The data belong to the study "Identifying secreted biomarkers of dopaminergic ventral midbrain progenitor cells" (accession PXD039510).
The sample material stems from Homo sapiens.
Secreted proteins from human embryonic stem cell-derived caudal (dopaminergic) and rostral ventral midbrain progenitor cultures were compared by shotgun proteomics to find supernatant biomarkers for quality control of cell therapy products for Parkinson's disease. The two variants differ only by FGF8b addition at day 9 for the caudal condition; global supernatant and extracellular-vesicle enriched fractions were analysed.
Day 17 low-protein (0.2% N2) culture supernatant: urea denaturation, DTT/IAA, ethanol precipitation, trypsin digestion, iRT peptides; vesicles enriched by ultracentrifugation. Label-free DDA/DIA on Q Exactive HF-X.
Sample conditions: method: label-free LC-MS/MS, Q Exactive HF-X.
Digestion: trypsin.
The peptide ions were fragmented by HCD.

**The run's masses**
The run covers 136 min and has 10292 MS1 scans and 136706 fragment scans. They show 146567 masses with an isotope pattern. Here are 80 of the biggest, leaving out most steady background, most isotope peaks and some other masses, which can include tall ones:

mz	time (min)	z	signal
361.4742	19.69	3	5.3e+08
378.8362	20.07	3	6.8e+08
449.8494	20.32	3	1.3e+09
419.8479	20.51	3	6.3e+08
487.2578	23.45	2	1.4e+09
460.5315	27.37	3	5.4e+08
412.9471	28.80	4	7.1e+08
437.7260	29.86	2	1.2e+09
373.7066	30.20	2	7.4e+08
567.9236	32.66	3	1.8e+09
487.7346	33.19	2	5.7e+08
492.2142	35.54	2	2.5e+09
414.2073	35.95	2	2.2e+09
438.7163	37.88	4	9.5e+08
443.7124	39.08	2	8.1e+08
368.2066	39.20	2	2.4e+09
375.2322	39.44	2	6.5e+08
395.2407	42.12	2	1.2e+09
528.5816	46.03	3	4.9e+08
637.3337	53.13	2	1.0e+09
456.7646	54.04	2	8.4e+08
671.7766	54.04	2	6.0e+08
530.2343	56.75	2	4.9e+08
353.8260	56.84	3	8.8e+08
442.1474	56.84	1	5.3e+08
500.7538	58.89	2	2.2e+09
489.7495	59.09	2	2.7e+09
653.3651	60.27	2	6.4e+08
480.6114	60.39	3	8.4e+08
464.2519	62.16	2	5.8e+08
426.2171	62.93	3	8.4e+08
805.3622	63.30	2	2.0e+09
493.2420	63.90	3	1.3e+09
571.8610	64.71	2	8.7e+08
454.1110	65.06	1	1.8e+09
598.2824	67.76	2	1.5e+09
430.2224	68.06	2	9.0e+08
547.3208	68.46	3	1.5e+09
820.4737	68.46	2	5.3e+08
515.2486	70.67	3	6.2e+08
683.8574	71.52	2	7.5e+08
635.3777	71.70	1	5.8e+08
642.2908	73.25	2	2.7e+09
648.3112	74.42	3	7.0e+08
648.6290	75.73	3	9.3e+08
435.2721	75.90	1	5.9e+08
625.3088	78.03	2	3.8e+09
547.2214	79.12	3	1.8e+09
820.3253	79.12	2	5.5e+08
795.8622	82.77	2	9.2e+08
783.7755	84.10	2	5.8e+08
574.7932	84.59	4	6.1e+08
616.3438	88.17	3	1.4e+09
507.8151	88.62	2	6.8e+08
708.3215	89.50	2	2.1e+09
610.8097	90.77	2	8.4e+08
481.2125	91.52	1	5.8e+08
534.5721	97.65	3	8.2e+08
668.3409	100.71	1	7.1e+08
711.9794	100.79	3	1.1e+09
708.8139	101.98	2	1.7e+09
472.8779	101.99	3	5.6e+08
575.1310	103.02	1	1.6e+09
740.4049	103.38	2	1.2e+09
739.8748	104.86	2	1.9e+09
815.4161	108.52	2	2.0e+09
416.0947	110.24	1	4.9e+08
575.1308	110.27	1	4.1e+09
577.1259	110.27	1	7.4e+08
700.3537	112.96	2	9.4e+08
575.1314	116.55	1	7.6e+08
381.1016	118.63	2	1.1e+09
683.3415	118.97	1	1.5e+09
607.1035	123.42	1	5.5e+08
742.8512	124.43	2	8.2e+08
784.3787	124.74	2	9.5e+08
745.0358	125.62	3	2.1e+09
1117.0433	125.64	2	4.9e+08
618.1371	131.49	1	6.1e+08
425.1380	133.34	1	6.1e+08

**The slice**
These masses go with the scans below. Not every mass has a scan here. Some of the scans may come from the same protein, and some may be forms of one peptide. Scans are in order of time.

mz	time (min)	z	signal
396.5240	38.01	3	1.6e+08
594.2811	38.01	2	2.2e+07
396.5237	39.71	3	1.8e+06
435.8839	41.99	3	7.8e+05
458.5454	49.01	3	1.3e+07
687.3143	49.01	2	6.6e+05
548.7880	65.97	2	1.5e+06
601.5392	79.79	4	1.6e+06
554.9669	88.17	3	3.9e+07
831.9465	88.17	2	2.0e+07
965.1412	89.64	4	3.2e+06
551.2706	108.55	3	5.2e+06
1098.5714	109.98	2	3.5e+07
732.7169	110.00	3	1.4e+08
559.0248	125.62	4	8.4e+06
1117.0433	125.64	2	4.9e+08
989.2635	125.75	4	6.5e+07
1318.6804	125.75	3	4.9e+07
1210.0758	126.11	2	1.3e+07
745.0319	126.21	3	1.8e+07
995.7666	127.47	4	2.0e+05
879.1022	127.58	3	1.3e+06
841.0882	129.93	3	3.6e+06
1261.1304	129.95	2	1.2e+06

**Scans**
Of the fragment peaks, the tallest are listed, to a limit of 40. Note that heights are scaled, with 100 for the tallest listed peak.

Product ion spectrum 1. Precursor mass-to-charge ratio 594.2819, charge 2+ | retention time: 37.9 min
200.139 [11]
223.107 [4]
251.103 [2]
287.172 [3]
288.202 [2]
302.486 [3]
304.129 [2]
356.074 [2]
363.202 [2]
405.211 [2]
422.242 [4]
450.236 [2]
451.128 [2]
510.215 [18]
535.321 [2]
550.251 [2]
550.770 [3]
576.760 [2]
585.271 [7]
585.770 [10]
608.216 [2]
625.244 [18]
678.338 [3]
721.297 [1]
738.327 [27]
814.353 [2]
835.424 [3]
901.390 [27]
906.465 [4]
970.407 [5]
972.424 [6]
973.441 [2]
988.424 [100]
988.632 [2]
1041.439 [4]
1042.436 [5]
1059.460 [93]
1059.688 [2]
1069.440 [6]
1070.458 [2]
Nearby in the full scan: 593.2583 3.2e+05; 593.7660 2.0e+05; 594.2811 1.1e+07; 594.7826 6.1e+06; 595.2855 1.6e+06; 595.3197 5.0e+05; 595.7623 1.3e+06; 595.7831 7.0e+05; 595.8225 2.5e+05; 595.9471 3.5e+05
First choice: KASYLDC[Cysteinyl]IR (confidence 0.90)
From: Serotransferrin (TF, P02787)
Labelled peaks: 200.139 (b2); 223.107 (internal-SY-CO); 251.103 (internal-SY); 287.172 (b3); 288.202 (y2); 422.242 (a4); 450.236 (b4); 451.128 (internal-LDC[Cysteinyl]); 510.215 (y3); 585.271 (prec-H2O²⁺); 585.770 (prec-NH3²⁺); 608.216 (y4-NH3); 625.244 (y4); 721.297 (y5-NH3); 738.327 (y5); 901.390 (y6); 970.407 (y7-H2O); 988.424 (y7); 1042.436 (y8-NH3); 1059.460 (y8)

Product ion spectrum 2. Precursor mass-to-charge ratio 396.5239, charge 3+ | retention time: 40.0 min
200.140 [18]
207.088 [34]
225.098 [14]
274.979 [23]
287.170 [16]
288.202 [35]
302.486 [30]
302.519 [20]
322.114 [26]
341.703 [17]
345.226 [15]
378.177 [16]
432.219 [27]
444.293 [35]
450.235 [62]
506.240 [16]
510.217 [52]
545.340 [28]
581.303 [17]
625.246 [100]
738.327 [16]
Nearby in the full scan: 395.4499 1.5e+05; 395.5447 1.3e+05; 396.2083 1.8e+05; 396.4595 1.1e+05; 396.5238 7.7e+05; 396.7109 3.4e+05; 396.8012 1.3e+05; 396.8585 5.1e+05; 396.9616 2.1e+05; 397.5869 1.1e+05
The same neutral mass as scan 1, at another charge, but 2 min later. Shared peaks include scan 1's b2, b3, b4, y2, y3, y4 and y5.
First choice: KASYLDC[Cysteinyl]IR (confidence 0.90)
From: Serotransferrin (TF, P02787)
Labelled peaks: 200.140 (b2); 287.170 (b3); 288.202 (y2); 432.219 (b4-H2O); 450.235 (b4); 510.217 (y3); 625.246 (y4); 738.327 (y5)

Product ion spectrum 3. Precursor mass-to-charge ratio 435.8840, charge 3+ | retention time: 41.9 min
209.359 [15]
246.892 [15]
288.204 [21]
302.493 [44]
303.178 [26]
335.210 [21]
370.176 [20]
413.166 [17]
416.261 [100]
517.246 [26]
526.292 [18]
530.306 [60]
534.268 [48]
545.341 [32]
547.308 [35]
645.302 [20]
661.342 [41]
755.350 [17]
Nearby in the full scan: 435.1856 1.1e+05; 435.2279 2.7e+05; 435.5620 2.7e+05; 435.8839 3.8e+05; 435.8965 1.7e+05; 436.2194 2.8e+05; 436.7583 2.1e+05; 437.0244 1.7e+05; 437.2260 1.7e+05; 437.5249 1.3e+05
First choice: KD[Dehydrated]SGFQMNQLR (confidence 0.60); alternatively KDS[Dehydrated]GFQMNQLR (confidence 0.30); alternatively something else (confidence 0.10)
Too few site-determining ions to place the modification firmly.
From: Serotransferrin (TF, P02787)
Labelled peaks, assuming the first: 288.204 (y2); 370.176 (b4); 416.261 (y3); 517.246 (b5); 530.306 (y4); 645.302 (b6); 661.342 (y5)

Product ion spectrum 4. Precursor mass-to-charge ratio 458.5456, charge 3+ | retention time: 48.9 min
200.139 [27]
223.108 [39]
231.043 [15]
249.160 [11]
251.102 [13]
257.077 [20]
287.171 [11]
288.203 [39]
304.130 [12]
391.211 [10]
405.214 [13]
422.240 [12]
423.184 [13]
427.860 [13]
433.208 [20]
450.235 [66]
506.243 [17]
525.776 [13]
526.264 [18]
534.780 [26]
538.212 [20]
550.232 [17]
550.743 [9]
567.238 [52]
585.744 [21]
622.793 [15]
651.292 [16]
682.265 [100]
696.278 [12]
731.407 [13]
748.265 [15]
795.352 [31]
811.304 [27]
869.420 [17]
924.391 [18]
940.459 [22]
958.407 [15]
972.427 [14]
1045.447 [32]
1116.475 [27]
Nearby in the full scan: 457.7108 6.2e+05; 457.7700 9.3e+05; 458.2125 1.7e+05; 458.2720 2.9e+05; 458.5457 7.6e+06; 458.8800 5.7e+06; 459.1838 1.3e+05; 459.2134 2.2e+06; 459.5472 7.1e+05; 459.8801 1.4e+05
Against scan 2, the neutral mass is about 186.07 Da heavier. The peaks in common include scan 2's b2, b3, b4 and y2. Shifted by that mass: that scan's y3 to 696.278, y4 to 811.304, y5 to 924.391.
First choice: KASYLDC[Glutathione]IR (confidence 0.85); alternatively something else (confidence 0.15)
From: Serotransferrin (TF, P02787)
Labelled peaks: 200.139 (b2); 287.171 (b3); 288.203 (y2); 422.240 (a4); 433.208 (b4-NH3); 450.235 (b4); 696.278 (y3); 811.304 (y4); 924.391 (y5)

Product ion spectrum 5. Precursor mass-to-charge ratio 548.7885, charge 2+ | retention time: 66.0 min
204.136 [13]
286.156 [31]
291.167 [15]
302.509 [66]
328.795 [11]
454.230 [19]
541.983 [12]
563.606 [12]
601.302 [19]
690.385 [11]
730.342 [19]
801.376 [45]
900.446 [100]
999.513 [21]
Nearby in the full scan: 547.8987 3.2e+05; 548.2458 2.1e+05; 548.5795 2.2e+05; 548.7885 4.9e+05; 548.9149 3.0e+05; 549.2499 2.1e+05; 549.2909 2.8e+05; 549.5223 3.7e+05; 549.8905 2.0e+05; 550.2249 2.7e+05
First choice: PVVAEFYGSK (confidence 0.99)
From: Serotransferrin (TF, P02787)
Labelled peaks: 291.167 (y3); 454.230 (y4); 601.302 (y5); 730.342 (y6); 801.376 (y7); 900.446 (y8); 999.513 (y9)

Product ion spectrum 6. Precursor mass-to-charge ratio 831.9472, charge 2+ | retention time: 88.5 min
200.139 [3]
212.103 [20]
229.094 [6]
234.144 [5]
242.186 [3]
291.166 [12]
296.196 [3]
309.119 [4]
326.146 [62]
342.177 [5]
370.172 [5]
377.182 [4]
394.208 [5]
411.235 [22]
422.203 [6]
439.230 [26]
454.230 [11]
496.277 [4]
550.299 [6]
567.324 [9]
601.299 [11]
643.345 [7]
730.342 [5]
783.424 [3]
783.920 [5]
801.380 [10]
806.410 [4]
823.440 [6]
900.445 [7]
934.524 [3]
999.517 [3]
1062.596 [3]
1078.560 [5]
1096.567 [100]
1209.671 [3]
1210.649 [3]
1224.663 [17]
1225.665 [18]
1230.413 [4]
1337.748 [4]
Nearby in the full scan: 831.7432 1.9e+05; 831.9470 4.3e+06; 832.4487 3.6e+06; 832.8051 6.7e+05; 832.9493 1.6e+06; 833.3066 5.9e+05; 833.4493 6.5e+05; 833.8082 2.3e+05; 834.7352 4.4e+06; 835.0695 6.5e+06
Compared with scan 5, this peptide measures about 566.32 Da heavier. Recurring here: scan 5's y3, y4, y5, y6, y7, y8 and y9.
First choice: PNNLKPVVAEFYGSK (confidence 0.99)
From: Serotransferrin (TF, P02787)
Labelled peaks: 212.103 (b2); 229.094 (internal-NN); 234.144 (y2); 242.186 (internal-LK); 291.166 (y3); 296.196 (internal-PVV); 309.119 (b3-NH3); 326.146 (b3); 342.177 (internal-NNL); 411.235 (a4); 422.203 (b4-NH3); 439.230 (b4); 454.230 (y4); 496.277 (internal-PVVAE); 550.299 (b5-NH3); 567.324 (b5); 601.299 (y5); 643.345 (internal-PVVAEF); 730.342 (y6); 783.424 (y14²⁺); 783.920 (y14²⁺ M+1); 801.380 (y7); 823.440 (prec-NH3²⁺); 900.445 (y8); 999.517 (y9); 1062.596 (b10); 1078.560 (y10-H2O); 1096.567 (y10); 1209.671 (b11); 1224.663 (y11); 1225.665 (y11 M+1); 1337.748 (y12)

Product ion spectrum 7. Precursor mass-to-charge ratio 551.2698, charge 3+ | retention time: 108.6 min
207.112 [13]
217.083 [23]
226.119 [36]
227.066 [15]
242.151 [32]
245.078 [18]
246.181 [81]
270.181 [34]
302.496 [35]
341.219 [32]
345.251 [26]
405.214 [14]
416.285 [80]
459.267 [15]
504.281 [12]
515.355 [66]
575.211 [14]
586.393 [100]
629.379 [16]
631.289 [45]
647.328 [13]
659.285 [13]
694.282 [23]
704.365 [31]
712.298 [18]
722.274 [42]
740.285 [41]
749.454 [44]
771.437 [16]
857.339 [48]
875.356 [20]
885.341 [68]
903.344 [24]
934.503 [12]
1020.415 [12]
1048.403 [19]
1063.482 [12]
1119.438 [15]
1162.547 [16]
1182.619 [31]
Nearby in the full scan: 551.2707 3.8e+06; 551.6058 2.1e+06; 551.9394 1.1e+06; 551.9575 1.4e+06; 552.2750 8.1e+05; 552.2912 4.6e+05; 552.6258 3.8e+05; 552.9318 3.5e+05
First choice: no confident match

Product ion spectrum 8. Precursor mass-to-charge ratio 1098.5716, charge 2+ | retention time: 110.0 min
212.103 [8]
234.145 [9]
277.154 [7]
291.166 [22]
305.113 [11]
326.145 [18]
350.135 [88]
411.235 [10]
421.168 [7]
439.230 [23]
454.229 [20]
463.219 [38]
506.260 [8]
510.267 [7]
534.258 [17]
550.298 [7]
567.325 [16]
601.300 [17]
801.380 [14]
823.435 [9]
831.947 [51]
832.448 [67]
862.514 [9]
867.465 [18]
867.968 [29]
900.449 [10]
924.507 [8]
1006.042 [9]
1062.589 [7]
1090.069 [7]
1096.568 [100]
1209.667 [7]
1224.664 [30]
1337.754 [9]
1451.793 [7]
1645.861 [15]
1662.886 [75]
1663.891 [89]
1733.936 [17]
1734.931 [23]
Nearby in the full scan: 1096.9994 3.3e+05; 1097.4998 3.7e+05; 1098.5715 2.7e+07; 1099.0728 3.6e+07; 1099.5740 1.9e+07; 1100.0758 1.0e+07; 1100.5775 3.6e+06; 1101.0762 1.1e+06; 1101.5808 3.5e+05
Against scan 6, the neutral mass is about 533.25 Da heavier. The peaks in common include scan 6's y3, y4, y5, y7, y8, y10, y11 and y12.
First choice: DAYLAPNNLKPVVAEFYGSK (confidence 0.99)
From: Serotransferrin (TF, P02787)
Labelled peaks: 212.103 (internal-PN); 234.145 (y2); 277.154 (internal-YL); 291.166 (y3); 326.145 (internal-PNN); 350.135 (b3); 439.230 (internal-PNNL); 454.229 (y4); 463.219 (b4); 506.260 (a5); 534.258 (b5); 567.325 (internal-PNNLK); 601.300 (y5); 801.380 (y7); 823.435 (y15-NH3²⁺); 831.947 (y15²⁺); 832.448 (y15²⁺ M+1); 867.465 (y16²⁺); 867.968 (y16²⁺ M+1); 900.449 (y8); 1090.069 (prec-NH3²⁺); 1096.568 (y10); 1224.664 (y11); 1337.754 (y12); 1451.793 (y13); 1645.861 (y15-NH3); 1662.886 (y15); 1663.891 (y15 M+1); 1733.936 (y16); 1734.931 (y16 M+1)

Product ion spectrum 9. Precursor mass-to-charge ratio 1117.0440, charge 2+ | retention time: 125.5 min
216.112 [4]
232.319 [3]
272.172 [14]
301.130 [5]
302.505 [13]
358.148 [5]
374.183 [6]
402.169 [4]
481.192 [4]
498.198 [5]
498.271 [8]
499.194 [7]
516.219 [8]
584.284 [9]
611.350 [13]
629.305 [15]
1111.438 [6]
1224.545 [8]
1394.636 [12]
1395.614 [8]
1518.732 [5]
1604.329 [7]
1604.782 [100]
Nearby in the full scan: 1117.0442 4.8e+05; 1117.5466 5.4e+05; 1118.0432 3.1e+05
First choice: SAGWNIPIGLLYC[Cysteinyl]DLPEPR (confidence 0.85); alternatively something else (confidence 0.15)
From: Serotransferrin (TF, P02787)
Labelled peaks: 272.172 (y2); 301.130 (internal-WN); 358.148 (internal-GWN); 374.183 (a4); 402.169 (b4); 498.271 (y4); 499.194 (b5-NH3); 516.219 (b5); 611.350 (y5); 629.305 (b6); 1111.438 (y8); 1224.545 (y9); 1394.636 (y11); 1604.782 (y13)

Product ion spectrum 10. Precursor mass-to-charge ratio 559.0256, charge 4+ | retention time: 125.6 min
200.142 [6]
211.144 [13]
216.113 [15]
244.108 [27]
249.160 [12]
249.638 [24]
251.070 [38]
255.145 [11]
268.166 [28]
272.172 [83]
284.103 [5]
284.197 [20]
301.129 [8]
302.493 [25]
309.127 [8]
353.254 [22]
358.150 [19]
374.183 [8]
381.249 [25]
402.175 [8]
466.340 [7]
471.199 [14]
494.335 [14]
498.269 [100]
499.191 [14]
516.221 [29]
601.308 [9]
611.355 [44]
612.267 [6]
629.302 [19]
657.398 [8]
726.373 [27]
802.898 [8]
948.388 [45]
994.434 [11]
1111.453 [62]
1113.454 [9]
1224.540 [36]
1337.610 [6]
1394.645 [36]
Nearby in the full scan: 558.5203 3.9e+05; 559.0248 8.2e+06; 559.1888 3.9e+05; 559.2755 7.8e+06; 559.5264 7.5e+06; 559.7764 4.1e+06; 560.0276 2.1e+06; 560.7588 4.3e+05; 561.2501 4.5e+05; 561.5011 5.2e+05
Same neutral mass as scan 9, at another charge and at about the same time. The peaks in common include that scan's b5, b6, y2, y4, y5, y8, y9 and y11.
First choice: SAGWNIPIGLLYC[Cysteinyl]DLPEPR (confidence 0.90)
From: Serotransferrin (TF, P02787)
Labelled peaks: 211.144 (internal-IP); 216.113 (internal-GW-CO); 244.108 (internal-GW); 249.638 (y4²⁺); 255.145 (y2-NH3); 268.166 (internal-PIG); 272.172 (y2); 284.197 (internal-IGL); 301.129 (internal-WN); 358.150 (internal-GWN); 374.183 (a4); 381.249 (internal-IPIG); 402.175 (b4); 494.335 (internal-PIGLL); 498.269 (y4); 499.191 (b5-NH3); 516.221 (b5); 601.308 (a6); 611.355 (y5); 612.267 (b6-NH3); 629.302 (b6); 657.398 (internal-PIGLLY); 726.373 (y6); 802.898 (y13²⁺); 948.388 (y7); 1111.453 (y8); 1224.540 (y9); 1337.610 (y10); 1394.645 (y11)

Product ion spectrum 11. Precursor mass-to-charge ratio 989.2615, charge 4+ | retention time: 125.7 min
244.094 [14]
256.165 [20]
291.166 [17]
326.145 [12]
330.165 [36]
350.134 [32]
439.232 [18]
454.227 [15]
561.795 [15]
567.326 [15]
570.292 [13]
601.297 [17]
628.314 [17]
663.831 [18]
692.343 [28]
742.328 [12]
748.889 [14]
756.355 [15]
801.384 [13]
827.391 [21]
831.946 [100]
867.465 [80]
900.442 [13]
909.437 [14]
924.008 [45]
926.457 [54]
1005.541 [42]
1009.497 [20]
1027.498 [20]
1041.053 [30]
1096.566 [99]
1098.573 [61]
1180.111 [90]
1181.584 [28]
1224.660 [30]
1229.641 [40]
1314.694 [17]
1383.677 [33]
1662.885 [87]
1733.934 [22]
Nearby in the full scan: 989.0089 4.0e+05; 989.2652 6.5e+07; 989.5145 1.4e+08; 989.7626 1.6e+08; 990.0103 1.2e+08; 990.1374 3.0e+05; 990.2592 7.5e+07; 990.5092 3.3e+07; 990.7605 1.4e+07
Compared with scan 8, this peptide measures about 1757.89 Da heavier. Recurring here: that scan's y7, y8, y10, y11, y15, y15²⁺, y16 and y16²⁺.
First choice: AIAANEADAVTLDAGLVYDAYLAPNNLKPVVAEFYGSK (confidence 0.99)
From: Serotransferrin (TF, P02787)
Labelled peaks: 244.094 (internal-NE); 256.165 (b3); 291.166 (y3); 326.145 (internal-PNN); 330.165 (internal-TLD); 350.134 (internal-YDA); 439.232 (internal-PNNL); 454.227 (y4); 567.326 (internal-PNNLK); 570.292 (b6); 601.297 (y5); 756.355 (b8); 801.384 (y7); 827.391 (b9); 831.946 (y15²⁺); 867.465 (y16²⁺); 900.442 (y8); 909.437 (b10-NH3); 924.008 (y17²⁺); 926.457 (b10); 1005.541 (y18²⁺); 1009.497 (b11-H2O); 1027.498 (b11); 1041.053 (y19²⁺); 1096.566 (y10); 1098.573 (y20²⁺); 1180.111 (y21²⁺); 1224.660 (y11); 1229.641 (y22²⁺); 1314.694 (y24²⁺); 1383.677 (b15); 1662.885 (y15); 1733.934 (y16)

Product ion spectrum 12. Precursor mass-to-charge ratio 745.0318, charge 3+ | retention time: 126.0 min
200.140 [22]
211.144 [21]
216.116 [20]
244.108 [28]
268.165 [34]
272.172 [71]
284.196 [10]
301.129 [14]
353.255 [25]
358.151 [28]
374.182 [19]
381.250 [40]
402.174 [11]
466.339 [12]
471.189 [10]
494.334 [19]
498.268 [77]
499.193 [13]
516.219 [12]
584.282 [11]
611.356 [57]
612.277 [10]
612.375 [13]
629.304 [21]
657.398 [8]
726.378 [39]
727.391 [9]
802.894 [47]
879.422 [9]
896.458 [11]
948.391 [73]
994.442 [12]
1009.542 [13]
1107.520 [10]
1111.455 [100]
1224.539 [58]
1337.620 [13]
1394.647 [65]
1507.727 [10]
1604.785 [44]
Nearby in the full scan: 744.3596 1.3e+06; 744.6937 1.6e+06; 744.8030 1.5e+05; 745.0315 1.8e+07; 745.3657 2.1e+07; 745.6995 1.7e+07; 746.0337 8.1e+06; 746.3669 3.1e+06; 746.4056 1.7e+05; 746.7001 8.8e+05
Same neutral mass as scan 9, in a different charge state and at about the same time. The peaks in common include scan 9's b6, y2, y4, y5, y8, y9, y11 and y13.
First choice: SAGWNIPIGLLYC[Cysteinyl]DLPEPR (confidence 0.90)
From: Serotransferrin (TF, P02787)
Labelled peaks: 211.144 (internal-IP); 244.108 (internal-GW); 268.165 (internal-PIG); 272.172 (y2); 284.196 (internal-IGL); 301.129 (internal-WN); 358.151 (internal-GWN); 374.182 (a4); 381.250 (internal-IPIG); 402.174 (b4); 494.334 (internal-PIGLL); 498.268 (y4); 499.193 (b5-NH3); 516.219 (b5); 611.356 (y5); 612.277 (b6-NH3); 629.304 (b6); 657.398 (internal-PIGLLY); 726.378 (y6); 802.894 (y13²⁺); 896.458 (b9); 948.391 (y7); 1009.542 (b10); 1111.455 (y8); 1224.539 (y9); 1337.620 (y10); 1394.647 (y11); 1507.727 (b13); 1604.785 (y13)

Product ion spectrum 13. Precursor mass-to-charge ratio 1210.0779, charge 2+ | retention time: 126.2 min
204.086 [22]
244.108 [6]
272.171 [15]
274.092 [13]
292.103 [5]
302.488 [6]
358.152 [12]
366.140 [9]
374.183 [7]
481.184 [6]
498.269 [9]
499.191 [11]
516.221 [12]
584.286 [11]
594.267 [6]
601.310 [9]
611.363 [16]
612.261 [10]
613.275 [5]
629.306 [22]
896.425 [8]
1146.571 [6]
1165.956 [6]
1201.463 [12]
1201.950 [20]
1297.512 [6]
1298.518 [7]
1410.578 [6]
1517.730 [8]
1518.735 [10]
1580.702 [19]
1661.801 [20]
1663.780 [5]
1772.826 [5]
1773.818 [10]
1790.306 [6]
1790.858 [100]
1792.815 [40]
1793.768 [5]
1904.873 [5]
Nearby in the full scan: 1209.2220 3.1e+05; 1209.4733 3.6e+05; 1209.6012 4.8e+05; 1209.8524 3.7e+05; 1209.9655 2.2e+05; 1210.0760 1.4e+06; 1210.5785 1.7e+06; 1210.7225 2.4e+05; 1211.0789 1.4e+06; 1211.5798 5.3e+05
First choice: SAGWNIPIGLLYC[Glutathione]DLPEPR (confidence 0.40); alternatively something else (confidence 0.60)
From: Serotransferrin (TF, P02787), if the peptide is right
Labelled peaks: 244.108 (internal-GW); 272.171 (y2); 358.152 (internal-GWN); 498.269 (y4); 499.191 (b5-NH3); 516.221 (b5); 601.310 (a6); 611.363 (y5); 629.306 (b6); 1297.512 (y8); 1298.518 (y8 M+1); 1410.578 (y9); 1580.702 (y11); 1772.826 (y13-H2O); 1773.818 (y13-NH3); 1790.858 (y13); 1904.873 (b15-NH3)

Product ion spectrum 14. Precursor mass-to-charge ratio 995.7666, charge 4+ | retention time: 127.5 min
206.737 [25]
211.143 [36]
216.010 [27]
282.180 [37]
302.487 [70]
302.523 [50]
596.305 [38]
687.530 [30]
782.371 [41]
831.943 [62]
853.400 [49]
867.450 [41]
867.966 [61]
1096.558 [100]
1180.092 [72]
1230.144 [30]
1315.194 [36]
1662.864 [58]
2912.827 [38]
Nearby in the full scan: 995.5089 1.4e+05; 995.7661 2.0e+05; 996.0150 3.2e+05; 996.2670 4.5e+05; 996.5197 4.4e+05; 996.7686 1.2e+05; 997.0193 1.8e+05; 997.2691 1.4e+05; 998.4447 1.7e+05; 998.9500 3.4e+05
First choice: [Delta:H(2)C(2)]-AIAANEADAVTLDAGLVYDAYLAPNNLKPVVAEFYGSK (confidence 0.40); alternatively something else (confidence 0.60)
From: Serotransferrin (TF, P02787), if the peptide is right
Labelled peaks: 211.143 (b2); 282.180 (b3); 596.305 (b6); 782.371 (b8); 831.943 (y15²⁺); 853.400 (b9); 867.450 (y16²⁺); 1096.558 (y10); 1180.092 (y21²⁺); 1662.864 (y15)

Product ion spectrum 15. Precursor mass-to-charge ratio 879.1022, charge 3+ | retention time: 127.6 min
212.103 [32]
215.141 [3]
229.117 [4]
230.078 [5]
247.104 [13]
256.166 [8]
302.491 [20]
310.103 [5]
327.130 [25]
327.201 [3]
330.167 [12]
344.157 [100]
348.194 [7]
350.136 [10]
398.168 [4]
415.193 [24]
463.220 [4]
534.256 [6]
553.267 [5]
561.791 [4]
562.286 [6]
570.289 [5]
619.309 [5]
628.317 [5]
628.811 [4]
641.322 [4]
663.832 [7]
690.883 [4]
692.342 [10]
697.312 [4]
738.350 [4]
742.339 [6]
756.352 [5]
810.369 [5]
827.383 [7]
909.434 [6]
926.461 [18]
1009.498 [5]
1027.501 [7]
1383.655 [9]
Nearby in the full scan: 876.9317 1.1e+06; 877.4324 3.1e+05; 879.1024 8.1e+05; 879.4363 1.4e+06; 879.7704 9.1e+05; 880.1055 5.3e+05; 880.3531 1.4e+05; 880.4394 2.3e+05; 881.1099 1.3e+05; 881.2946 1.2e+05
Against scan 11, the neutral mass is about 1318.73 Da lighter. The peaks in common include scan 11's b3, b6, b8, b9, b10, b11 and b15. Moved by the same mass: scan 11's y15 to 344.157 (y3 here), y16 to 415.193 (y4 here).
First choice: AIAANEADAVTLDAGLVYDAYLAPNN (confidence 0.90)
From: Serotransferrin (TF, P02787)
Labelled peaks: 212.103 (internal-PN); 215.141 (internal-TL); 229.117 (internal-LD); 230.078 (y2-NH3); 247.104 (y2); 256.166 (b3); 327.130 (y3-NH3); 327.201 (b4); 330.167 (internal-TLD); 344.157 (y3); 348.194 (internal-AYL); 350.136 (internal-YDA); 398.168 (y4-NH3); 415.193 (y4); 463.220 (internal-DAYL); 553.267 (b6-NH3); 570.289 (b6); 641.322 (b7); 738.350 (b8-H2O); 756.352 (b8); 810.369 (b9-NH3); 827.383 (b9); 909.434 (b10-NH3); 926.461 (b10); 1009.498 (b11-H2O); 1027.501 (b11); 1383.655 (b15)

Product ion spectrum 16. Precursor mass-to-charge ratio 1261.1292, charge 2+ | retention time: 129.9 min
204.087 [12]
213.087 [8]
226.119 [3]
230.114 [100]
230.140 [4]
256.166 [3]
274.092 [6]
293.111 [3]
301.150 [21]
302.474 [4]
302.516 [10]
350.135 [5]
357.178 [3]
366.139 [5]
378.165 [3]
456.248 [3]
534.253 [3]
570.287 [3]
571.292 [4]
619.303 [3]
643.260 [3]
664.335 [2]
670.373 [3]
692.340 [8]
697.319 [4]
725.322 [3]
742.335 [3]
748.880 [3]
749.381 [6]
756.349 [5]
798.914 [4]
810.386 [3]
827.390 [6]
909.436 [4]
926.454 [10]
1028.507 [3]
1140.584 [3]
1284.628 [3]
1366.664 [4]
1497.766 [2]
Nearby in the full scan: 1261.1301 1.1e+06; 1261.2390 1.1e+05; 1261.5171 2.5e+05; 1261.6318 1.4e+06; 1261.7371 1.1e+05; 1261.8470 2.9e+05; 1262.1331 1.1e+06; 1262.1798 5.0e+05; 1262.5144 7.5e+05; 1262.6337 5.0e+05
Against scan 15, the neutral mass is about 114.04 Da lighter. Recurring here: that scan's b3, b6, b8, b9 and b10. Moved by the same mass: scan 15's y3 to 230.114 (y2 here), y4 to 301.150 (y3 here).
First choice: AIAANEADAVTLDAGLVYDAYLAPN (confidence 0.90)
From: Serotransferrin (TF, P02787)
Labelled peaks: 213.087 (y2-NH3); 230.114 (y2); 256.166 (b3); 301.150 (y3); 350.135 (internal-YDA); 357.178 (internal-ADAV); 378.165 (internal-VYD); 570.287 (b6); 756.349 (b8); 827.390 (b9); 909.436 (b10-NH3); 926.454 (b10); 1140.584 (b12); 1366.664 (b15-NH3)

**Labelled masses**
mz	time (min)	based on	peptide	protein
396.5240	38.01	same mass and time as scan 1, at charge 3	KASYLDC[Cysteinyl]IR	TF
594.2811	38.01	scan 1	KASYLDC[Cysteinyl]IR	TF
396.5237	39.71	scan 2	KASYLDC[Cysteinyl]IR	TF
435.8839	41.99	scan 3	KD[Dehydrated]SGFQMNQLR (site uncertain)	TF
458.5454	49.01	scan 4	KASYLDC[Glutathione]IR	TF
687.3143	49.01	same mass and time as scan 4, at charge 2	KASYLDC[Glutathione]IR	TF
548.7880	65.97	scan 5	PVVAEFYGSK	TF
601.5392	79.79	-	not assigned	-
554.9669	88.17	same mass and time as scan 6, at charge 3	PNNLKPVVAEFYGSK	TF
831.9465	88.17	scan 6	PNNLKPVVAEFYGSK	TF
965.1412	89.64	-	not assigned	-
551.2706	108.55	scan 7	not assigned	-
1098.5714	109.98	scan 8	DAYLAPNNLKPVVAEFYGSK	TF
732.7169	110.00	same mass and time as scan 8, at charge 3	DAYLAPNNLKPVVAEFYGSK	TF
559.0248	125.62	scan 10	SAGWNIPIGLLYC[Cysteinyl]DLPEPR	TF
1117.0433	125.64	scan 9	SAGWNIPIGLLYC[Cysteinyl]DLPEPR	TF
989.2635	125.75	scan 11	AIAANEADAVTLDAGLVYDAYLAPNNLKPVVAEFYGSK	TF
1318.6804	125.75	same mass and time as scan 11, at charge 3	AIAANEADAVTLDAGLVYDAYLAPNNLKPVVAEFYGSK	TF
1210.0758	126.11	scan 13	SAGWNIPIGLLYC[Glutathione]DLPEPR (only a guess)	TF, if the peptide is right
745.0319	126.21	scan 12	SAGWNIPIGLLYC[Cysteinyl]DLPEPR	TF
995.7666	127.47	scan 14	[Delta:H(2)C(2)]-AIAANEADAVTLDAGLVYDAYLAPNNLKPVVAEFYGSK (only a guess)	TF, if the peptide is right
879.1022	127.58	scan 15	AIAANEADAVTLDAGLVYDAYLAPNN	TF
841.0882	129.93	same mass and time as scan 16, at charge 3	AIAANEADAVTLDAGLVYDAYLAPN	TF
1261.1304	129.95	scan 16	AIAANEADAVTLDAGLVYDAYLAPN	TF

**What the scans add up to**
- Scans 1, 2, 3, 4, 5, 6, 8, 9, 10, 11, 12, 15 and 16: 9 peptides of Serotransferrin (TF, P02787). These scans cover residues 61-107, 122-132 and 144-162 of its 698 residues. Scans 13 and 14 may belong here too.